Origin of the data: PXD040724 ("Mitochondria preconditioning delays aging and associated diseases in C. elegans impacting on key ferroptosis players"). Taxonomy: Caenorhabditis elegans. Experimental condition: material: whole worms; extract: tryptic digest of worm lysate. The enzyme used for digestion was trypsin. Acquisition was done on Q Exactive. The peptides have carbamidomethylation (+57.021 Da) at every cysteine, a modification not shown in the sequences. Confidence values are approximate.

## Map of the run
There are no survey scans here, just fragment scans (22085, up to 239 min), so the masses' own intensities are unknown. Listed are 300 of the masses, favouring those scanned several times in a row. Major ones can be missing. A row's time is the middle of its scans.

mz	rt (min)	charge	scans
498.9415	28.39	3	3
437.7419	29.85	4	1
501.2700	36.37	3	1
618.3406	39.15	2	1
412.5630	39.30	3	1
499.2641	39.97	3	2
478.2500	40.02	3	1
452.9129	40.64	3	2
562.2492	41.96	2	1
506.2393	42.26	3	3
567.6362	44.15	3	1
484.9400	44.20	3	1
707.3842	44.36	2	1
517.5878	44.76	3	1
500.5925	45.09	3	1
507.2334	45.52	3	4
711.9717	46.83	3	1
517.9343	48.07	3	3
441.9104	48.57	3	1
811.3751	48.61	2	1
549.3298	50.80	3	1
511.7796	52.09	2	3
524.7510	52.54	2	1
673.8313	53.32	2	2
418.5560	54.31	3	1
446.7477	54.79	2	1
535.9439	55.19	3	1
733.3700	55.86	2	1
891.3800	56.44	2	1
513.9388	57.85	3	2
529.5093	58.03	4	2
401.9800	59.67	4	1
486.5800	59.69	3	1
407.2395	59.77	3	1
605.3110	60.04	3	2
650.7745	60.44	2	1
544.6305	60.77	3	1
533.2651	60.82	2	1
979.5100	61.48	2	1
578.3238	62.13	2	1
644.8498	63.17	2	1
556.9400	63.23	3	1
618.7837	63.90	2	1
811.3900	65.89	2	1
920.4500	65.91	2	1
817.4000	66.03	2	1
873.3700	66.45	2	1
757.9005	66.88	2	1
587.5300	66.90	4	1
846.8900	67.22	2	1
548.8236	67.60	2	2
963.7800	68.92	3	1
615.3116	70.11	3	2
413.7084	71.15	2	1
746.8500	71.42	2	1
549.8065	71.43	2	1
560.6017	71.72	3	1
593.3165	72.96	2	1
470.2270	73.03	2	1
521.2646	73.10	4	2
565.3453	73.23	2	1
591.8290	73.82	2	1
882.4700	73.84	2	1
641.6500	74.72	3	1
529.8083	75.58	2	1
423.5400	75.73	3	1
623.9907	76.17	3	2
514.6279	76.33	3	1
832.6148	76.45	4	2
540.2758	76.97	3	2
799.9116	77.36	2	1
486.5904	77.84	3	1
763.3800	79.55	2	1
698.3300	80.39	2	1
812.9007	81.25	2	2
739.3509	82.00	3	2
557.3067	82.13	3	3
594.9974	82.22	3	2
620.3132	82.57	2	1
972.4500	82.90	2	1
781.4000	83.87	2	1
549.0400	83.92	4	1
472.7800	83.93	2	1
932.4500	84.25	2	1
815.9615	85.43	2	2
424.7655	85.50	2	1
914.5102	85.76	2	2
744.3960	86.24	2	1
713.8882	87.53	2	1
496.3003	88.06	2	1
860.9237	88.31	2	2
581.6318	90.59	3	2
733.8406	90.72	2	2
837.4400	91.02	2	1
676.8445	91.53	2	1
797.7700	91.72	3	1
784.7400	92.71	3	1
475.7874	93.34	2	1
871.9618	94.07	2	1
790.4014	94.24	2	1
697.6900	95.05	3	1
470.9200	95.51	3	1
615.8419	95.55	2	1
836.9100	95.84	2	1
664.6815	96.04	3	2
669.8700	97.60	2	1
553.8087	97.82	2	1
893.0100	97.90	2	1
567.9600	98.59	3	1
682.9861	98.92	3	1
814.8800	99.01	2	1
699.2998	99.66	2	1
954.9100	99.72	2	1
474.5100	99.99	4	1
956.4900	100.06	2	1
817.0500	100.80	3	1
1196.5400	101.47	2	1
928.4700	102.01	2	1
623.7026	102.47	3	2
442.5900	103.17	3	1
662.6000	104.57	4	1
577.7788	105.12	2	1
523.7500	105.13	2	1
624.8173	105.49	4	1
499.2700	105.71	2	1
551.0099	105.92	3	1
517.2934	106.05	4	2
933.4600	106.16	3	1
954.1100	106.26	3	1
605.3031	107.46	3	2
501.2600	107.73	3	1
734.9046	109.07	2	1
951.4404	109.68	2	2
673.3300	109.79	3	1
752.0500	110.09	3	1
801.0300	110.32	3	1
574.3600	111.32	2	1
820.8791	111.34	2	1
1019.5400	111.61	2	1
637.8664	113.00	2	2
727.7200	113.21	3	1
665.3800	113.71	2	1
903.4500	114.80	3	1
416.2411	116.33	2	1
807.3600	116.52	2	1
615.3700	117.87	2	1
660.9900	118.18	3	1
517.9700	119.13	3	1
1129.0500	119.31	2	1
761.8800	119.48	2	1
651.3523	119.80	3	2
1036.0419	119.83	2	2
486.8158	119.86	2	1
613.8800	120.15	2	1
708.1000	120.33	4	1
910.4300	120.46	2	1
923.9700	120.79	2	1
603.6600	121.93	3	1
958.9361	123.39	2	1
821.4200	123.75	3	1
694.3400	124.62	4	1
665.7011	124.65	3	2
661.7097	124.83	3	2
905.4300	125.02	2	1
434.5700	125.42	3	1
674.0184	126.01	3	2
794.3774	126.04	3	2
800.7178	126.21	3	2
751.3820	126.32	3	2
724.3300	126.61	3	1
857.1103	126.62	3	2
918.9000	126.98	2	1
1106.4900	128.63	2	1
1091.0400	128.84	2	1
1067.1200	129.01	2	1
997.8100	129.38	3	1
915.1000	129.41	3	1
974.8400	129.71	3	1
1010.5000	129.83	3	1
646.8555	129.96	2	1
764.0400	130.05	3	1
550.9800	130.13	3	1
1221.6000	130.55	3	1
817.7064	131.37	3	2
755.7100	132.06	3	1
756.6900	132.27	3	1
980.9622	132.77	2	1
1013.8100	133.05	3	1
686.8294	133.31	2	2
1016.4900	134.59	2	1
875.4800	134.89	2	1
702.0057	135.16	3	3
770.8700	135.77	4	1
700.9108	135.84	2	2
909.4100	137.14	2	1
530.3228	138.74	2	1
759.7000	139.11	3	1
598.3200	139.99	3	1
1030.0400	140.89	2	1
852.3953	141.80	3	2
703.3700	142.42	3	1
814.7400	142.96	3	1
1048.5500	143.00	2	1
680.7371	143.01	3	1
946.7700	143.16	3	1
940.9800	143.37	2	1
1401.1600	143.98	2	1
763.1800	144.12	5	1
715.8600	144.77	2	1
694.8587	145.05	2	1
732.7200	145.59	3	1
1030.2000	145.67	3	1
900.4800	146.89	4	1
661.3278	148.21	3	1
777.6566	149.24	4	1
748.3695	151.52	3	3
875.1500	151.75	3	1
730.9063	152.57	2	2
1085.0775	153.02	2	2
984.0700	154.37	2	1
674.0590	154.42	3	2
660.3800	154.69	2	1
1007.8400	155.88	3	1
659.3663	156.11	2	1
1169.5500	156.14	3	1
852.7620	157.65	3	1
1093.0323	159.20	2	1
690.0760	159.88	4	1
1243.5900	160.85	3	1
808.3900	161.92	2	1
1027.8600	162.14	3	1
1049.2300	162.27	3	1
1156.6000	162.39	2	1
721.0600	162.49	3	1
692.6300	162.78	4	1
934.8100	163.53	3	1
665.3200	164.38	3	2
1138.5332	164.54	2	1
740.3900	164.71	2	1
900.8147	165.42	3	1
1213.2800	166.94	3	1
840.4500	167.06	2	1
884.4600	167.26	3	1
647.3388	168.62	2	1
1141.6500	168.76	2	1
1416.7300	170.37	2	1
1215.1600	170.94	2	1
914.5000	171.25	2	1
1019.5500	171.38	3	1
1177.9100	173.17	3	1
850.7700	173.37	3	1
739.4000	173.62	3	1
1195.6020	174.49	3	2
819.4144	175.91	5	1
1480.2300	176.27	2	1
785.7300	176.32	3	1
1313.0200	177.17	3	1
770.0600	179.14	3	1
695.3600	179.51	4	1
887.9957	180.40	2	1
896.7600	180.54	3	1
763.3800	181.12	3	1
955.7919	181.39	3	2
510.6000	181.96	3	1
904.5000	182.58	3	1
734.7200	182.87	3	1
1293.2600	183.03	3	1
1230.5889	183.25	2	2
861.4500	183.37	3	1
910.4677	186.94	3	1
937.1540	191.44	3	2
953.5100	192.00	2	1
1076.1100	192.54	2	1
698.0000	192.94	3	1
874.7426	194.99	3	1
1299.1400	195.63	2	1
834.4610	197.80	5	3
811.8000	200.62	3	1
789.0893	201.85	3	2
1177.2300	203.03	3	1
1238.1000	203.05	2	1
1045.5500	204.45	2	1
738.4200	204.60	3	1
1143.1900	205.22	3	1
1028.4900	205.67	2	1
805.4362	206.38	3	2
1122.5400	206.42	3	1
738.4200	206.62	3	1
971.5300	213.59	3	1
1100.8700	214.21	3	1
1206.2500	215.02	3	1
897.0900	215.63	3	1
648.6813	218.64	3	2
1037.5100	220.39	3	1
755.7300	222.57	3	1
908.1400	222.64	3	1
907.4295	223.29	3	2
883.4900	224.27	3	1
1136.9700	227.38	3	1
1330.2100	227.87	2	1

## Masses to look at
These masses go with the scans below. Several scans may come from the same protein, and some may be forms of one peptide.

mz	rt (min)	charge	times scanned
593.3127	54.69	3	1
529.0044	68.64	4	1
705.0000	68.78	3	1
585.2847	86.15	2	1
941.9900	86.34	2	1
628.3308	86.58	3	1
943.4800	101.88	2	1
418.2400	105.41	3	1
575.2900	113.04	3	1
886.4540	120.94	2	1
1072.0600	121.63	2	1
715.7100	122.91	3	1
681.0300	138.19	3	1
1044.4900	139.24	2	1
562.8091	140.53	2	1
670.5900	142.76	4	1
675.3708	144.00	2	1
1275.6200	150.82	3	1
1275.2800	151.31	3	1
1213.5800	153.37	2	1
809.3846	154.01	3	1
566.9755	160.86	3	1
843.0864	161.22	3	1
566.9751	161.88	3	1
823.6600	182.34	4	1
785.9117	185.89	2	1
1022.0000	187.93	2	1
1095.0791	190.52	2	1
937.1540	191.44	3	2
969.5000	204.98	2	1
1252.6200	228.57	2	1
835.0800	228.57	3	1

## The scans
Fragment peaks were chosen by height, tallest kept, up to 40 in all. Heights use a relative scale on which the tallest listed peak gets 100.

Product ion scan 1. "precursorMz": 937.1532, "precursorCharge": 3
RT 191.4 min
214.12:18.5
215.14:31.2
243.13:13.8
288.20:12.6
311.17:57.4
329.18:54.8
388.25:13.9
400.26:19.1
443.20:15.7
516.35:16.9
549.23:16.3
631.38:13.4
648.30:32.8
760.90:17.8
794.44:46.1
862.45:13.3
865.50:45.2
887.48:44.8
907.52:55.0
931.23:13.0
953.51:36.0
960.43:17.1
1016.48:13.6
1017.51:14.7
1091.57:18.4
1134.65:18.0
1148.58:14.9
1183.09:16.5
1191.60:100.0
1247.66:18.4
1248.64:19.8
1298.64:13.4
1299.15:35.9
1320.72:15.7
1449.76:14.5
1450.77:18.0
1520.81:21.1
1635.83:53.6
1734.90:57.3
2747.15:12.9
ID: LTNVSDFQAVVDAEWNILYDKLQK [0.99]
Peak identities:
mz,ion
388.25,y3
516.35,y4
631.38,y5
794.44,y6
907.52,y7
1134.65,y9
1320.72,y10
1449.76,y11
1520.81,y12
760.90,y12(2+)
1635.83,y13
1734.90,y14
1191.60,y20(2+)
215.14,b2
329.18,b3
1183.09,y20-NH3(2+)
311.17,b3-H2O
214.12,int NV
1450.77,y11 13C

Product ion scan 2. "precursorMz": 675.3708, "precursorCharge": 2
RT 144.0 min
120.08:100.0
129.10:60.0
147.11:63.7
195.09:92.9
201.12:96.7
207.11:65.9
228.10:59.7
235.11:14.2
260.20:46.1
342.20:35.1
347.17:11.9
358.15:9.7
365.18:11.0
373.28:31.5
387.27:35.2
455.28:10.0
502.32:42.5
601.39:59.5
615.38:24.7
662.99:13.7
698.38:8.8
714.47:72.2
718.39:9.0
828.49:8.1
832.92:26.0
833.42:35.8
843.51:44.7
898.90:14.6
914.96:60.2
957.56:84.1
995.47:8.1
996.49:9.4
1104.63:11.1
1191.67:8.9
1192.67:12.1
ID: GTSFNELVELIK [0.99]
Peak identities:
mz,ion
147.11,y1
260.20,y2
373.28,y3
502.32,y4
601.39,y5
714.47,y6
843.51,y7
957.56,y8
1104.63,y9
1191.67,y10
129.10,y1-H2O
228.10,b3-H2O
207.11,int SF-CO
235.11,int SF
342.20,int ELV
455.28,int LVEL
120.08,imm. F
1192.67,y10 13C

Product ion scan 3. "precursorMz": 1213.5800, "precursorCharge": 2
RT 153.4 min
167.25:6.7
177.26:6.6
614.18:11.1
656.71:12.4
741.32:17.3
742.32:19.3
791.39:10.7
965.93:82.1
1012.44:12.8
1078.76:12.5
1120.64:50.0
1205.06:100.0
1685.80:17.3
ID: LPIGDVATQWFADRDMFCAGR [0.60]
Peak identities:
mz,ion
741.32,y6
1012.44,y8
965.93,y16(2+)
1685.80,b15
1205.06,prec-NH3(2+)

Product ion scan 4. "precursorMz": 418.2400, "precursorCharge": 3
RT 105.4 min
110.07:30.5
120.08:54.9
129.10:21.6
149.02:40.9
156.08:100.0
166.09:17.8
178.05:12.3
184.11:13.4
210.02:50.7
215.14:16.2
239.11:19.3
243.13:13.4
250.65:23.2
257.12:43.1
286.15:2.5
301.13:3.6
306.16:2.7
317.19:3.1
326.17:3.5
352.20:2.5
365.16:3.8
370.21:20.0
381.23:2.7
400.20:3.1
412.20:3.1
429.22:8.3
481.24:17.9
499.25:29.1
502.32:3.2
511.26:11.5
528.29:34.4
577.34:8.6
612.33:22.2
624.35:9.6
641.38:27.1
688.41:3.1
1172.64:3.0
ID: KNWVLLELTH [0.99]
Peak identities:
mz,ion
156.08,y1
257.12,y2
370.21,y3
499.25,y4
612.33,y5
528.29,b4
641.38,b5
239.11,y2-H2O
352.20,y3-H2O
481.24,y4-H2O
412.20,b3-NH3
511.26,b4-NH3
624.35,b5-NH3
215.14,int LT
243.13,int LE
286.15,int WV
301.13,int NW
400.20,int NWV
110.07,imm. H

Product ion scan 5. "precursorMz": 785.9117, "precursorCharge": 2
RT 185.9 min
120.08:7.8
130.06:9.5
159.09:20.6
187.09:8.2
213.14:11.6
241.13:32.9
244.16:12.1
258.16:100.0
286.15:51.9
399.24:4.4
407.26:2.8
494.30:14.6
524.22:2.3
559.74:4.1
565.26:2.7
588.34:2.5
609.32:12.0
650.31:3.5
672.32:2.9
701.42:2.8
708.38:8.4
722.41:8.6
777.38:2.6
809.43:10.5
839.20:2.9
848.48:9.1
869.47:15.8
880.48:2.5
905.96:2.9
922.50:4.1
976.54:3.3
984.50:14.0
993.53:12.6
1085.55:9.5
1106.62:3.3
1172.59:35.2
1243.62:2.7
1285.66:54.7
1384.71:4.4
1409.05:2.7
ID: WVLSTDFIDSFIK [0.99]
Peak identities:
mz,ion
407.26,y3
494.30,y4
609.32,y5
722.41,y6
869.47,y7
984.50,y8
1085.55,y9
1172.59,y10
1285.66,y11
1384.71,y12
286.15,b2
399.24,b3
258.16,a2
777.38,prec-NH3(2+)
120.08,imm. F
159.09,imm. W

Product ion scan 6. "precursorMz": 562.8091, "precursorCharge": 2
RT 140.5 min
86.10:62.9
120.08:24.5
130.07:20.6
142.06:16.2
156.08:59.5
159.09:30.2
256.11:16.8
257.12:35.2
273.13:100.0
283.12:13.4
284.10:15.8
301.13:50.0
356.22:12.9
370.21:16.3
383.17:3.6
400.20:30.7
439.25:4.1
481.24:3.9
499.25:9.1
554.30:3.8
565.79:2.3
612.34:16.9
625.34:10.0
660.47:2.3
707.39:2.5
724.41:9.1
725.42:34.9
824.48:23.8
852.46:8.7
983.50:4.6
Against scan 4, this peptide measures about 128.09 Da lighter. Recurring here: scan 4's y1, y2, y3, y4 and y5. Shifted by that mass: scan 4's b4 to 400.20 (b3 here).
ID: NWVLLELTH [0.99]
Peak identities:
mz,ion
156.08,y1
257.12,y2
370.21,y3
499.25,y4
612.34,y5
725.42,y6
824.48,y7
301.13,b2
400.20,b3
481.24,y4-H2O
283.12,b2-H2O
284.10,b2-NH3
383.17,b3-NH3
273.13,a2
554.30,prec-NH3(2+)
356.22,int LLE
86.10,imm. L/I
159.09,imm. W
Probably co-isolated: ALVAGFFMQVAHLER/3 at m/z 563.64, with y5 625.34, y6 724.41, y7 852.46, y8 983.50

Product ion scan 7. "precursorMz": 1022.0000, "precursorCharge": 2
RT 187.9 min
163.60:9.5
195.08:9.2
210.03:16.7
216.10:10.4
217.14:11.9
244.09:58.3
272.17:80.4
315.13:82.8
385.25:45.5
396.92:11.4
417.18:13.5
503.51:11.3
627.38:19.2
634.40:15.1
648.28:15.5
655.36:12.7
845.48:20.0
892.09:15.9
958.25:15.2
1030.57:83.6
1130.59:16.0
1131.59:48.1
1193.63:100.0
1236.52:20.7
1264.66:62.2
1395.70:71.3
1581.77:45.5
ID: DQAFWMAYGQAFEIIPR [0.90]
Peak identities:
mz,ion
272.17,y2
385.25,y3
627.38,y5
845.48,y7
1030.57,y9
1193.63,y10
1264.66,y11
1395.70,y12
1581.77,y13
244.09,b2
315.13,b3
648.28,b5
216.10,a2

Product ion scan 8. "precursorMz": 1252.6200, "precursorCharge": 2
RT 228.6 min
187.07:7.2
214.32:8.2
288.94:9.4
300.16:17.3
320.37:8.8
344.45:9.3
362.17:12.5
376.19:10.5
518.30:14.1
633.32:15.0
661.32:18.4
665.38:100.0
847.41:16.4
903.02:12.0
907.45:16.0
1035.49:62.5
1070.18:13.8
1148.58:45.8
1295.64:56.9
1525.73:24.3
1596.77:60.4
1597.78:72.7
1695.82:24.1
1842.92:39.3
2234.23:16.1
ID: DALFDVFVATEFLSTVDDETIR with an M+1 precursor [0.99]
Peak identities:
mz,ion
518.30,y4
633.32,y5
847.41,y7
1035.49,y9
1148.58,y10
1295.64,y11
1525.73,y13
1596.77,y14
1695.82,y15
1842.92,y16
187.07,b2
300.16,b3
661.32,b6
907.45,b8
362.17,int FDV
376.19,int LFD
1597.78,y14 13C

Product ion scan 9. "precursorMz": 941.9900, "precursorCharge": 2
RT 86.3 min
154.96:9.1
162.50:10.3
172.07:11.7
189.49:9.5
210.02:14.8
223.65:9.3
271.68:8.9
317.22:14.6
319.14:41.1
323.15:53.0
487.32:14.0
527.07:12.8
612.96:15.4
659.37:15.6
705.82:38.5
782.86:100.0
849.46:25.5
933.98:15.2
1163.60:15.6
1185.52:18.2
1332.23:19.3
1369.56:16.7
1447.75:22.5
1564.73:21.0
ID: NAHLGNINYQVGDAVGLK [0.90]
Peak identities:
mz,ion
317.22,y3
487.32,y5
659.37,y7
1163.60,y11
1447.75,y14
323.15,b3

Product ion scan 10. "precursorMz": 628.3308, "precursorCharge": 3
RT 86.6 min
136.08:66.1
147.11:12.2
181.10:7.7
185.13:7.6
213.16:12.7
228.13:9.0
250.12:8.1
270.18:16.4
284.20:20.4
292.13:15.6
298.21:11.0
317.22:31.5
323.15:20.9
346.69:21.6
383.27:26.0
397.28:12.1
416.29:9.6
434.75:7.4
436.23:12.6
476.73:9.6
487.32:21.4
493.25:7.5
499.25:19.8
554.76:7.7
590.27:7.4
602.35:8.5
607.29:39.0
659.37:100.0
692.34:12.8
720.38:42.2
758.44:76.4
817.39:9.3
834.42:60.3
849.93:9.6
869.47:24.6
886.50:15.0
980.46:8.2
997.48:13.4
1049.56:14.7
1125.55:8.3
The same neutral mass as scan 9, in a different charge state and at about the same time. The peaks in common include that scan's b3, y3, y5 and y7.
ID: NAHLGNINYQVGDAVGLK [0.99]
Peak identities:
mz,ion
147.11,y1
317.22,y3
416.29,y4
487.32,y5
602.35,y6
659.37,y7
758.44,y8
886.50,y9
1049.56,y10
323.15,b3
436.23,b4
493.25,b5
607.29,b6
720.38,b7
834.42,b8
997.48,b9
499.25,b9(2+)
1125.55,b10
869.47,y9-NH3
434.75,y9-H2O(2+)
590.27,b6-NH3
817.39,b8-NH3
980.46,b9-NH3
554.76,b10-NH3(2+)
228.13,int NI
270.18,int VGL
292.13,int YQ
136.08,imm. Y

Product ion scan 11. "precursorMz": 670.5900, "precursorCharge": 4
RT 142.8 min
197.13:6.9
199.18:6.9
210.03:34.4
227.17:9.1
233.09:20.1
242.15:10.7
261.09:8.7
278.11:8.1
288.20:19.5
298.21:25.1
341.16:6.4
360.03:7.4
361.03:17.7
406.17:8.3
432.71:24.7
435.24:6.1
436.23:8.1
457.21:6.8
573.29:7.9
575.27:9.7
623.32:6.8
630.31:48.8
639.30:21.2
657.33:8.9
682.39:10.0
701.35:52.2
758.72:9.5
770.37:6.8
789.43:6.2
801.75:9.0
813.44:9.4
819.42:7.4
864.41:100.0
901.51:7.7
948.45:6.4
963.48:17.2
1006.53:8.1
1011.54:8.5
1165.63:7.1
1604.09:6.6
ID: no peptide assigned

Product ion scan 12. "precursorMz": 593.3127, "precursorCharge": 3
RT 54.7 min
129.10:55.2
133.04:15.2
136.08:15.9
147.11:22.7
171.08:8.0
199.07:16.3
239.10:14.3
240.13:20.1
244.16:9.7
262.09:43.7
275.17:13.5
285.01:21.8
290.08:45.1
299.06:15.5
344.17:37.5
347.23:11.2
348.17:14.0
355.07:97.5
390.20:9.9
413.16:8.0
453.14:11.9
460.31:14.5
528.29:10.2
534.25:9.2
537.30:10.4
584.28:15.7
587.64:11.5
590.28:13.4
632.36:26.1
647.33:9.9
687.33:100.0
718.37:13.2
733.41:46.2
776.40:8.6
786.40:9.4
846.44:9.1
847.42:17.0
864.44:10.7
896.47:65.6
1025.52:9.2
ID: QVHWLAEKVPAEDGAK [0.90]
Peak identities:
mz,ion
147.11,y1
275.17,y3
390.20,y4
590.28,y6
687.33,y7
344.17,y7(2+)
786.40,y8
864.44,b7
129.10,y1-H2O
1025.52,y10-H2O
348.17,b3-NH3
534.25,b4-NH3
647.33,b5-NH3
718.37,b6-NH3
847.42,b7-NH3
537.30,b9-H2O(2+)
587.64,prec-NH3(3+)
Probably co-isolated: CEYTGDLTVK/2 at m/z 593.28, with b2 290.08, y3 347.23, b3 453.14, y4 460.31, y6 632.36, y7 733.41, y8 896.47

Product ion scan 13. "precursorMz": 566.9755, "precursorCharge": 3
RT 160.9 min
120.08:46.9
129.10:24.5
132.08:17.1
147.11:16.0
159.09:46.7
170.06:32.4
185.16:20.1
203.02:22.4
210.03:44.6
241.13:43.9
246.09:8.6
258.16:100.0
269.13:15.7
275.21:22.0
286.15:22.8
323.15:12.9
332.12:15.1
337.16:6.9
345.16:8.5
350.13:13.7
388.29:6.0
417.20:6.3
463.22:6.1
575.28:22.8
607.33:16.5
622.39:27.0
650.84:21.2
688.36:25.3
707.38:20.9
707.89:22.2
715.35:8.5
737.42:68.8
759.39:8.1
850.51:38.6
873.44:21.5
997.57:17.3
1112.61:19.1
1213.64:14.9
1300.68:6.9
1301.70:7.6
Against scan 5, this peptide measures about 128.10 Da heavier. The peaks in common include scan 5's b2. Shifted by that mass: that scan's y4 to 622.39 (y5 here), y5 to 737.42 (y6 here), y6 to 850.51 (y7 here), y7 to 997.57 (y8 here), y8 to 1112.61 (y9 here).
ID: WVLSTDFIDSFIKK [0.99]
Peak identities:
mz,ion
147.11,y1
275.21,y2
388.29,y3
622.39,y5
737.42,y6
850.51,y7
997.57,y8
1112.61,y9
1213.64,y10
607.33,y10(2+)
1300.68,y11
650.84,y11(2+)
707.38,y12(2+)
286.15,b2
129.10,y1-H2O
258.16,a2
332.12,int DSF-H2O
350.13,int DSF
417.20,int LSTD
463.22,int FIDS
120.08,imm. F
159.09,imm. W
707.89,y12(2+) 13C
Probably co-isolated: MNVLADALNAINNAEK/3 at m/z 567.63, with b2 246.09, b3 345.16, y5 575.28, y6 688.36, y7 759.39, y8 873.44

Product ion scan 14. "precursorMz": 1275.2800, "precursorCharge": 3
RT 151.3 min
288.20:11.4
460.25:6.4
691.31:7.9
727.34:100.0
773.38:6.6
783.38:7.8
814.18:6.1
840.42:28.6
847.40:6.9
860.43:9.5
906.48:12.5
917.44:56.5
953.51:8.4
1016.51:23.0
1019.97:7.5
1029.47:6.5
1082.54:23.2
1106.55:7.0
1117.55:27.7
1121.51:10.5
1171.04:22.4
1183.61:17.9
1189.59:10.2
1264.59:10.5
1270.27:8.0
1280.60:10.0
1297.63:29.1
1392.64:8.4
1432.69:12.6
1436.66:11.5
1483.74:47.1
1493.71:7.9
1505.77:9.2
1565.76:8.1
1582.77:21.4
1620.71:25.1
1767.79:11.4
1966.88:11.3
ID: TVSPYCHINAHTLAETFNANVWNTEIIPEYYR [0.90]
Peak identities:
mz,ion
727.34,y5
840.42,y6
953.51,y7
1082.54,y8
1183.61,y9
1297.63,y10
1483.74,y11
1582.77,y12
1280.60,b11
691.31,b12(2+)
1565.76,b14
783.38,b14(2+)
1121.51,b20(2+)
1171.04,b21(2+)
1019.97,b18-H2O(2+)

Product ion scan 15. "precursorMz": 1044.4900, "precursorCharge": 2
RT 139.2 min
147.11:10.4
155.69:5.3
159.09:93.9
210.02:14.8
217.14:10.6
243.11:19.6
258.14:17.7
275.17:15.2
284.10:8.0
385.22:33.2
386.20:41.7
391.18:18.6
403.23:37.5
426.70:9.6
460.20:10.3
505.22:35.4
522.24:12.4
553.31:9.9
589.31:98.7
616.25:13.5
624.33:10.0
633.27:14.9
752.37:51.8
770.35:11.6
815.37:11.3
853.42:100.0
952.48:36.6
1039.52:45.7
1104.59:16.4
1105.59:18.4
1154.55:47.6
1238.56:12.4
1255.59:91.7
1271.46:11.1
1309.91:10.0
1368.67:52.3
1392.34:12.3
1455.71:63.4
ID: FGWNQSLTDSVTYWQQK [0.99]
Peak identities:
mz,ion
147.11,y1
275.17,y2
403.23,y3
589.31,y4
752.37,y5
853.42,y6
952.48,y7
1039.52,y8
1154.55,y9
1255.59,y10
1368.67,y11
1455.71,y12
391.18,b3
505.22,b4
633.27,b5
258.14,y2-NH3
385.22,y3-H2O
386.20,y3-NH3
1238.56,y10-NH3
616.25,b5-NH3
815.37,b7-H2O
243.11,int NQ
159.09,imm. W

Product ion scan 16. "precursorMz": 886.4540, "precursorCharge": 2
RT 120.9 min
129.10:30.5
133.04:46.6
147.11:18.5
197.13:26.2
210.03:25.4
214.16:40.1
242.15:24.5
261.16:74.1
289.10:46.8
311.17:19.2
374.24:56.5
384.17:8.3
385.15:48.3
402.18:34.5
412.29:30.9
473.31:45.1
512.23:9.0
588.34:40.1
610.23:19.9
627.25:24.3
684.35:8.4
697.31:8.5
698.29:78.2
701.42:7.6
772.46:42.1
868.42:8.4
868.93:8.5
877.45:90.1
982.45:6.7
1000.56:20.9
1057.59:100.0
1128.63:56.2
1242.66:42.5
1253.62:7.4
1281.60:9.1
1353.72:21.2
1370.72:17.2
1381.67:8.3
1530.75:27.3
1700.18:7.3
ID: QLCQNAGLDALDVLNK [0.99]
Peak identities:
mz,ion
147.11,y1
261.16,y2
374.24,y3
473.31,y4
588.34,y5
701.42,y6
772.46,y7
1000.56,y9
1057.59,y10
1128.63,y11
1242.66,y12
1370.72,y13
1530.75,y14
242.15,b2
402.18,b3
129.10,y1-H2O
1353.72,y13-NH3
384.17,b3-H2O
385.15,b3-NH3
512.23,b4-H2O
627.25,b5-NH3
697.31,b6-H2O
698.29,b6-NH3
982.45,b9-H2O
1281.60,b12-H2O
214.16,a2
877.45,prec-H2O(2+)
289.10,int CQ
133.04,imm. C(cam)

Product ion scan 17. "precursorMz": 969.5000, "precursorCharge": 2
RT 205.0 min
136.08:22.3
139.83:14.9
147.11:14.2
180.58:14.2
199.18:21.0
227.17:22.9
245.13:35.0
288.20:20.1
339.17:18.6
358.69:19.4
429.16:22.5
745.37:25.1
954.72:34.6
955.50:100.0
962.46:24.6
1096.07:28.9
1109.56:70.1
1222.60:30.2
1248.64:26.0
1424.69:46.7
ID: LLSSLSDIFNFYSYLR [0.90]
Peak identities:
mz,ion
288.20,y2
962.46,y7
1109.56,y8
1222.60,y9
1424.69,y11
227.17,b2
199.18,a2
136.08,imm. Y

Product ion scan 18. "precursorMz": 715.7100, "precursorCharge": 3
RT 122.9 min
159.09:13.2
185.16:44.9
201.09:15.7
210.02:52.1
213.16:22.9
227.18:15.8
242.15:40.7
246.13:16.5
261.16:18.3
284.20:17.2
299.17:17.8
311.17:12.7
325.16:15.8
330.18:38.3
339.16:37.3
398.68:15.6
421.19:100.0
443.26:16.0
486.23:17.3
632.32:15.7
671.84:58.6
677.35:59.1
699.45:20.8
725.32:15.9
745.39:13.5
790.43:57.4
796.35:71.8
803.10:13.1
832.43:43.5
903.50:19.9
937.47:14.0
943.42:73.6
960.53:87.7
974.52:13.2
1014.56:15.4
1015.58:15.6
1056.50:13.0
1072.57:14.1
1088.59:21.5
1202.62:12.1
ID: no confident match

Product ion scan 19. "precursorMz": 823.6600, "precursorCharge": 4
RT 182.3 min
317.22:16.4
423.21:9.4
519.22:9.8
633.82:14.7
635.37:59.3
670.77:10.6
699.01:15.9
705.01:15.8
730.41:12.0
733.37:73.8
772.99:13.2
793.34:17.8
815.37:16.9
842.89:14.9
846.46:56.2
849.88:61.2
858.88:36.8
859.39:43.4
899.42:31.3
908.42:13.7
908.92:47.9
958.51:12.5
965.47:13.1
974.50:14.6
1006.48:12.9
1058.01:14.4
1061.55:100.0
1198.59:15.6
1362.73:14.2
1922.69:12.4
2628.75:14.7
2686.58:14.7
ID: IPQ[+0.9840]DDLDRLMSACGGSVLTTVSQIDDSVLGK [0.70]; else IPQDDLDRLMSACGGSVLTTVSQIDDSVLGK with an M+1 precursor [0.05]
Either deamidation, or the instrument picked a heavier isotope.
Peak identities under the best match:
mz,ion
317.22,y3
733.37,y7
846.46,y8
974.50,y9
1061.55,y10
1362.73,y13
1198.59,b10
859.39,b16(2+)
908.92,b17(2+)
965.47,b18(2+)
1058.01,b20-NH3(2+)

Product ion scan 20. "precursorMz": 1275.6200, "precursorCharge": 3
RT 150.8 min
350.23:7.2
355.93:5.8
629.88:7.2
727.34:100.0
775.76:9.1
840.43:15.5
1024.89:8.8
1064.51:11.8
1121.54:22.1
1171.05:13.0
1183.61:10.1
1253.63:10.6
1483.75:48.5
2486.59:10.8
ID: TVSPYCHINAHTLAETFNANVWNTEIIPEYYR with an M+1 precursor [0.60]
Peak identities:
mz,ion
727.34,y5
840.43,y6
1183.61,y9
1483.75,y11
1064.51,b19(2+)
1121.54,b20(2+)
1171.05,b21(2+)

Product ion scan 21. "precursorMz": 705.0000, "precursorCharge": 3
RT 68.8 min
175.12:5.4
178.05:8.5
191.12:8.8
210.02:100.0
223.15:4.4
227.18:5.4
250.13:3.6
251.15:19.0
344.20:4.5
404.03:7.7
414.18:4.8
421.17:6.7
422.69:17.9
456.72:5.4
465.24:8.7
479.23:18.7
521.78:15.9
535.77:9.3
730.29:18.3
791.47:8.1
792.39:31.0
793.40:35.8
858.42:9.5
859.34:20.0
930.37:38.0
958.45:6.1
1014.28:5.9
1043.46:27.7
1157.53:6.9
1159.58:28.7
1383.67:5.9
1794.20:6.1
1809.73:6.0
ID: AFDKHMNILLAECEEHR [0.99]
Peak identities:
mz,ion
175.12,y1
730.29,y5
859.34,y6
930.37,y7
1043.46,y8
1383.67,y11
422.69,b7(2+)
479.23,b8(2+)
535.77,b9(2+)
421.17,y6-H2O(2+)
414.18,b7-NH3(2+)
191.12,a2

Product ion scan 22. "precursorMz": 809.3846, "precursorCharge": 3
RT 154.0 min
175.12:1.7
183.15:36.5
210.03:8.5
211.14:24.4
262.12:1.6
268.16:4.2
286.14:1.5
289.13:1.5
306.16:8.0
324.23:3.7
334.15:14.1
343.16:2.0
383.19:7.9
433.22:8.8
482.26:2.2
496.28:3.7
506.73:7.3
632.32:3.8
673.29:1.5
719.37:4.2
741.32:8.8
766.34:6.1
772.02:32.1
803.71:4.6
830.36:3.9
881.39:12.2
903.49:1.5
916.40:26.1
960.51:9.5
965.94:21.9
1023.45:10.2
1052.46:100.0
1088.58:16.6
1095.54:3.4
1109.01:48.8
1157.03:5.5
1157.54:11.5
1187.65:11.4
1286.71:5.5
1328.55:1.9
ID: LPIGDVATQWFADRDMFCAGR [0.99]
Peak identities:
mz,ion
175.12,y1
741.32,y6
506.73,y8(2+)
673.29,y11(2+)
766.34,y12(2+)
830.36,y13(2+)
916.40,y15(2+)
965.94,y16(2+)
1023.45,y17(2+)
1157.03,y20(2+)
211.14,b2
324.23,b3
496.28,b5
1328.55,y11-NH3
183.15,a2
803.71,prec-NH3(3+)
268.16,int PIG
286.14,int IGD
343.16,int GDVA
383.19,int PIGD
482.26,int PIGDV
1157.54,y20(2+) 13C

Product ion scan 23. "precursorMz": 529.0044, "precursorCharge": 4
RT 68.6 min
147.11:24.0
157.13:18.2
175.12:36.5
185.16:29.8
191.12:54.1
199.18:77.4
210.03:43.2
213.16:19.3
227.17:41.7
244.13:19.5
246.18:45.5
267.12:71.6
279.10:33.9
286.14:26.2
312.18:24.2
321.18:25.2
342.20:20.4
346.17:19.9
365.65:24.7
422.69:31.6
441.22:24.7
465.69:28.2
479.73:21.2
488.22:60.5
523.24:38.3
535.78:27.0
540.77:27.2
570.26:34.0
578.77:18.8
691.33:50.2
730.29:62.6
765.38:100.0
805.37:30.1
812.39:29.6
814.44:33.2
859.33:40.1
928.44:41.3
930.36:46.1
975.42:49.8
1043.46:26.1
Same neutral mass as scan 21, at another charge and at about the same time. Recurring here: that scan's b7(2+), b9(2+), y1, y5, y6 and y8.
ID: AFDKHMNILLAECEEHR [0.99]
Peak identities:
mz,ion
175.12,y1
312.18,y2
441.22,y3
570.26,y4
730.29,y5
365.65,y5(2+)
859.33,y6
465.69,y7(2+)
1043.46,y8
578.77,y9(2+)
422.69,b7(2+)
535.78,b9(2+)
191.12,a2
Probably co-isolated: YDLDFKNPASDSSK/3 at m/z 529.58, with y1 147.11, b2 279.10, y3 321.18, y5 523.24, y7 691.33, y8 805.37

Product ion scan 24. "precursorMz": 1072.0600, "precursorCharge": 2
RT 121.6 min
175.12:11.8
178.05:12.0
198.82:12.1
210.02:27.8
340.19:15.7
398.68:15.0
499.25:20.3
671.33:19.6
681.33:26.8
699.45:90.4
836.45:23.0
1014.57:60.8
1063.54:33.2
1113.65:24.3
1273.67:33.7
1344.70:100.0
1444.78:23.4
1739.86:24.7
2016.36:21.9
ID: EAVGDNLVACVWEPSIVKR with an M+1 precursor [0.85]
Peak identities:
mz,ion
175.12,y1
699.45,y6
1014.57,y8
1113.65,y9
1273.67,y10
1344.70,y11
681.33,b7-H2O

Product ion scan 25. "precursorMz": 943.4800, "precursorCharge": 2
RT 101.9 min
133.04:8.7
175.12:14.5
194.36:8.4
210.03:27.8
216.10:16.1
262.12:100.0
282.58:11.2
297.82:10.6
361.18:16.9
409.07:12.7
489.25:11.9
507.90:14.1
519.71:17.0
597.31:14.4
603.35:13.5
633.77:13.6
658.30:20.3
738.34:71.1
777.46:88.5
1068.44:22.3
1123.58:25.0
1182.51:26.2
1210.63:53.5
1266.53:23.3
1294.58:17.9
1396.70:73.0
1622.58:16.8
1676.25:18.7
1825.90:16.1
ID: FNVQWSCSVPTYIKR with an M+1 precursor [0.99]
Peak identities:
mz,ion
175.12,y1
777.46,y6
1123.58,y9
1210.63,y10
1396.70,y11
262.12,b2
361.18,b3
489.25,b4
597.31,y10-NH3(2+)
658.30,b5-NH3
603.35,int PTYIK
133.04,imm. C(cam)

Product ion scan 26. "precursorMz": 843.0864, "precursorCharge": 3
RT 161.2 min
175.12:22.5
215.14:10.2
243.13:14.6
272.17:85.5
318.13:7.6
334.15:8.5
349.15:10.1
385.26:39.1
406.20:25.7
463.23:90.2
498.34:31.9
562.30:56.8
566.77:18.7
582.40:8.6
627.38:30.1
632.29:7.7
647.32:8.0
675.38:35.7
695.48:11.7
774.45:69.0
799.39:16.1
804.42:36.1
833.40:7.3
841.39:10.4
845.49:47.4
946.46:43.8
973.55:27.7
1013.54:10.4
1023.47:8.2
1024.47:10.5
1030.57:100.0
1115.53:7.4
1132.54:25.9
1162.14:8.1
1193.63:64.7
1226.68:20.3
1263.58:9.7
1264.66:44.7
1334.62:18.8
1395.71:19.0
Relative to scan 7, the neutral mass is about 484.25 Da heavier. Recurring here: scan 7's y2, y3, y5, y7, y9, y10, y11 and y12. Moved by the same mass: that scan's b3 to 799.39 (b8 here), b5 to 1132.54 (b10 here).
ID: GIEGKDQAFWMAYGQAFEIIPR [0.99]
Peak identities:
mz,ion
175.12,y1
272.17,y2
385.26,y3
498.34,y4
627.38,y5
774.45,y6
845.49,y7
973.55,y8
1030.57,y9
1193.63,y10
1264.66,y11
1395.71,y12
799.39,b8
946.46,b9
1132.54,b10
566.77,b10(2+)
1263.58,b11
632.29,b11(2+)
1334.62,b12
1013.54,y9-NH3
215.14,int IE-CO
243.13,int IE
318.13,int WM
349.15,int YGQ

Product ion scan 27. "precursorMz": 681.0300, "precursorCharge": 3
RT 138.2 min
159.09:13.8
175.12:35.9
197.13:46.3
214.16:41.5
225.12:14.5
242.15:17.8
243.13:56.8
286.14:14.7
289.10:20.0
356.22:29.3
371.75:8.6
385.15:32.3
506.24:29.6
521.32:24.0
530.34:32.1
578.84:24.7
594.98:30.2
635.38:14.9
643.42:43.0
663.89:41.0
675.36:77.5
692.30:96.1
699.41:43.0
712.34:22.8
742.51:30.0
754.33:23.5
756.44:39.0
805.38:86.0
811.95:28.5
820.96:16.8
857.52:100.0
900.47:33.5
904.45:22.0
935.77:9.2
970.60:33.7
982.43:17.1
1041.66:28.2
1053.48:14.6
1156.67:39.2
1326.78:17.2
Compared with scan 16, this peptide measures about 269.17 Da heavier. Shared peaks include scan 16's b2. Shifted by that mass: that scan's y2 to 530.34 (y4 here), y3 to 643.42 (y5 here), y5 to 857.52 (y7 here), y6 to 970.60 (y8 here), y10 to 1326.78 (y12 here).
ID: QLCQNAGLDALDVLNKLR [0.99]
Peak identities:
mz,ion
175.12,y1
530.34,y4
643.42,y5
371.75,y6(2+)
857.52,y7
970.60,y8
521.32,y9(2+)
1156.67,y10
578.84,y10(2+)
635.38,y11(2+)
1326.78,y12
663.89,y12(2+)
699.41,y13(2+)
756.44,y14(2+)
900.47,y16(2+)
242.15,b2
811.95,y15-NH3(2+)
225.12,b2-NH3
385.15,b3-NH3
754.33,b7-H2O
982.43,b9-H2O
1053.48,b10-H2O
214.16,a2
675.36,prec-NH3(3+)
286.14,int GLD
289.10,int CQ

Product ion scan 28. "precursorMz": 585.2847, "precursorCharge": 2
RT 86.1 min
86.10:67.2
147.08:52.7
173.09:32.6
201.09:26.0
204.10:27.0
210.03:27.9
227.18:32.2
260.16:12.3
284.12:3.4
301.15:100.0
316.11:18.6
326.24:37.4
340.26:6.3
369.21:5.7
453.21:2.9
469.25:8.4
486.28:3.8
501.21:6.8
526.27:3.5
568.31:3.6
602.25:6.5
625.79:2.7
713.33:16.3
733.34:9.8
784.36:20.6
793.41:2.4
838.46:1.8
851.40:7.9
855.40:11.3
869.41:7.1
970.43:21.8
ID: TPSGGAMPGLPGQ [0.90]
Peak identities:
mz,ion
147.08,y1
204.10,y2
301.15,y3
568.31,y6
602.25,b7
869.41,b10
284.12,y3-NH3
453.21,b6-H2O
851.40,b10-H2O
501.21,int PSGGAM
86.10,imm. L/I

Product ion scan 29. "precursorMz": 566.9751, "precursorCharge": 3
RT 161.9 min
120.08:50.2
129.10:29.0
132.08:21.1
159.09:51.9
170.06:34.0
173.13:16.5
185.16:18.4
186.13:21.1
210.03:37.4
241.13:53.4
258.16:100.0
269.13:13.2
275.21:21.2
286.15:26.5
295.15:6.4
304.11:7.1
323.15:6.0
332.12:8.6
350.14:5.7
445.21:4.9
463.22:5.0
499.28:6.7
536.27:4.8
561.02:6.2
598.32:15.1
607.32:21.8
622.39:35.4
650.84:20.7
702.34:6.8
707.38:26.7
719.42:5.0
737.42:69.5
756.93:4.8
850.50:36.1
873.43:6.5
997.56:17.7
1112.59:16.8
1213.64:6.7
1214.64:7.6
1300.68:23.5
The same precursor as scan 13. The peaks in common include scan 13's y7, y8, y9, y10, y10(2+), y11, y11(2+) and y12(2+).
ID: WVLSTDFIDSFIKK [0.99]
Peak identities:
mz,ion
275.21,y2
622.39,y5
737.42,y6
850.50,y7
997.56,y8
499.28,y8(2+)
1112.59,y9
1213.64,y10
607.32,y10(2+)
1300.68,y11
650.84,y11(2+)
707.38,y12(2+)
756.93,y13(2+)
286.15,b2
702.34,b6
129.10,y1-H2O
598.32,y10-H2O(2+)
258.16,a2
304.11,int STD
332.12,int DSF-H2O
350.14,int DSF
463.22,int FIDS
120.08,imm. F
159.09,imm. W
1214.64,y10 13C

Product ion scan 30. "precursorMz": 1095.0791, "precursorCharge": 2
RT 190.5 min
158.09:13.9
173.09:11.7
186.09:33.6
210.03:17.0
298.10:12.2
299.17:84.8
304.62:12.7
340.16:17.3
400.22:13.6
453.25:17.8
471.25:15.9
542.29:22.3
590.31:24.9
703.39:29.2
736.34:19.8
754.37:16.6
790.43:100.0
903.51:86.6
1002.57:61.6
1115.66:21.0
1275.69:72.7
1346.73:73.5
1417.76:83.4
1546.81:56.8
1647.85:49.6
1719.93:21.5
ID: NAITAATEAACLVLSIDQTVK [0.99]
Peak identities:
mz,ion
590.31,y5
703.39,y6
790.43,y7
903.51,y8
1002.57,y9
1115.66,y10
1275.69,y11
1346.73,y12
1417.76,y13
1546.81,y14
1647.85,y15
186.09,b2
299.17,b3
400.22,b4
471.25,b5
542.29,b6
453.25,b5-H2O
754.37,b8-H2O
158.09,a2
173.09,int TA

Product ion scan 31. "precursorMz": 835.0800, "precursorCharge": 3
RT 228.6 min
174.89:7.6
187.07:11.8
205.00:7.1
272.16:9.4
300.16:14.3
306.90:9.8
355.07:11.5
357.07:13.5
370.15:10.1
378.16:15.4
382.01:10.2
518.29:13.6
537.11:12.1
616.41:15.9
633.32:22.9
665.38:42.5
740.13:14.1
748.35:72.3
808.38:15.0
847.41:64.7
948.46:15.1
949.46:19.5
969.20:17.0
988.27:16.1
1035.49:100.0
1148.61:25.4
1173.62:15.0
ID: DALFDVFVATEFLSTVDDETIR [0.90]
Peak identities:
mz,ion
518.29,y4
633.32,y5
748.35,y6
847.41,y7
948.46,y8
1035.49,y9
187.07,b2
300.16,b3
808.38,b7
272.16,a3
378.16,int TEF

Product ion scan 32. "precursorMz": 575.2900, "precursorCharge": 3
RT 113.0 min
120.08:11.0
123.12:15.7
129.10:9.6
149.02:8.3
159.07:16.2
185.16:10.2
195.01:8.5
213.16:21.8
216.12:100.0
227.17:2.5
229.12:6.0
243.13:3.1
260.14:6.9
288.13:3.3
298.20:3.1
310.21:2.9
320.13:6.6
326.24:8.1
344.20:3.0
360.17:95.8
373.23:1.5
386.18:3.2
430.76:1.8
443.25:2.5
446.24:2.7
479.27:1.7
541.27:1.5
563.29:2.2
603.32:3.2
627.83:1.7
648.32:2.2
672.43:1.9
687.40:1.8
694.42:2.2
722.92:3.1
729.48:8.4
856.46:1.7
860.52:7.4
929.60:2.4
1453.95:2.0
ID: unidentified

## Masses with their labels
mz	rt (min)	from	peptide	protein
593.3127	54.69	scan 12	QVHWLAEKVPAEDGAK	pmt-1
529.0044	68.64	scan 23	AFDKHMNILLAECEEHR	snr-2
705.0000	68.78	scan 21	AFDKHMNILLAECEEHR	snr-2
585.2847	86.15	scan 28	TPSGGAMPGLPGQ	cct-7
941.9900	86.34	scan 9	NAHLGNINYQVGDAVGLK	pmt-1
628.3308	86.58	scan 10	NAHLGNINYQVGDAVGLK	pmt-1
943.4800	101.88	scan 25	FNVQWSCSVPTYIKR with an M+1 precursor	pmt-1
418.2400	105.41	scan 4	KNWVLLELTH	pmt-1
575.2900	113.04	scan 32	unknown	-
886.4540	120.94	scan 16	QLCQNAGLDALDVLNK	cct-7
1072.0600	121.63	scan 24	EAVGDNLVACVWEPSIVKR with an M+1 precursor	cct-7
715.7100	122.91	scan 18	unknown	-
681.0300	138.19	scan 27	QLCQNAGLDALDVLNKLR	cct-7
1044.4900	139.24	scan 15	FGWNQSLTDSVTYWQQK	pmt-1
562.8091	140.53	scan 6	NWVLLELTH	pmt-1
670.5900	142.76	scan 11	unknown	-
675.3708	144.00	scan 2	GTSFNELVELIK	pmt-1
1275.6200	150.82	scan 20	TVSPYCHINAHTLAETFNANVWNTEIIPEYYR with an M+1 precursor (uncertain)	pmt-1, if the peptide is right
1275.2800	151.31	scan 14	TVSPYCHINAHTLAETFNANVWNTEIIPEYYR	pmt-1
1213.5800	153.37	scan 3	LPIGDVATQWFADRDMFCAGR (uncertain)	cct-7, if the peptide is right
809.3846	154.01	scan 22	LPIGDVATQWFADRDMFCAGR	cct-7
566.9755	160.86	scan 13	WVLSTDFIDSFIKK	pmt-1
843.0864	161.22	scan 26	GIEGKDQAFWMAYGQAFEIIPR	cct-7
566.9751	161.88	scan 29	WVLSTDFIDSFIKK	pmt-1
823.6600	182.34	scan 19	IPQ[+0.9840]DDLDRLMSACGGSVLTTVSQIDDSVLGK (uncertain)	cct-7, if the peptide is right
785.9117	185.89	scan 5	WVLSTDFIDSFIK	pmt-1
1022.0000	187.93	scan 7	DQAFWMAYGQAFEIIPR	cct-7
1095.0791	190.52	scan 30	NAITAATEAACLVLSIDQTVK	cct-7
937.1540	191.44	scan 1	LTNVSDFQAVVDAEWNILYDKLQK	cct-7
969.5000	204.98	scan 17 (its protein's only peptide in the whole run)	LLSSLSDIFNFYSYLR	rbc-1 (rests on one peptide)
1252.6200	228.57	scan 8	DALFDVFVATEFLSTVDDETIR with an M+1 precursor	pmt-1
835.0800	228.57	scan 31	DALFDVFVATEFLSTVDDETIR	pmt-1

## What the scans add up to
- Scans 1, 7, 16, 22, 24, 26, 27, 28 and 30: 9 peptides of T-complex protein 1 subunit eta (cct-7, Q9TZS5). These scans cover residues 255-278, 291-311, 424-463, 480-519 and 523-535 of its 535 residues. Scans 3 and 19 may belong here too.
- Scans 2, 4, 5, 6, 8, 9, 10, 12, 13, 14, 15, 25, 29 and 31: 11 peptides of Phosphoethanolamine N-methyltransferase 1 (pmt-1, Q23552). These scans cover residues 89-102, 107-124, 219-233, 239-266, 312-343, 359-397 and 466-475 of its 475 residues. Scan 20 may belong here too.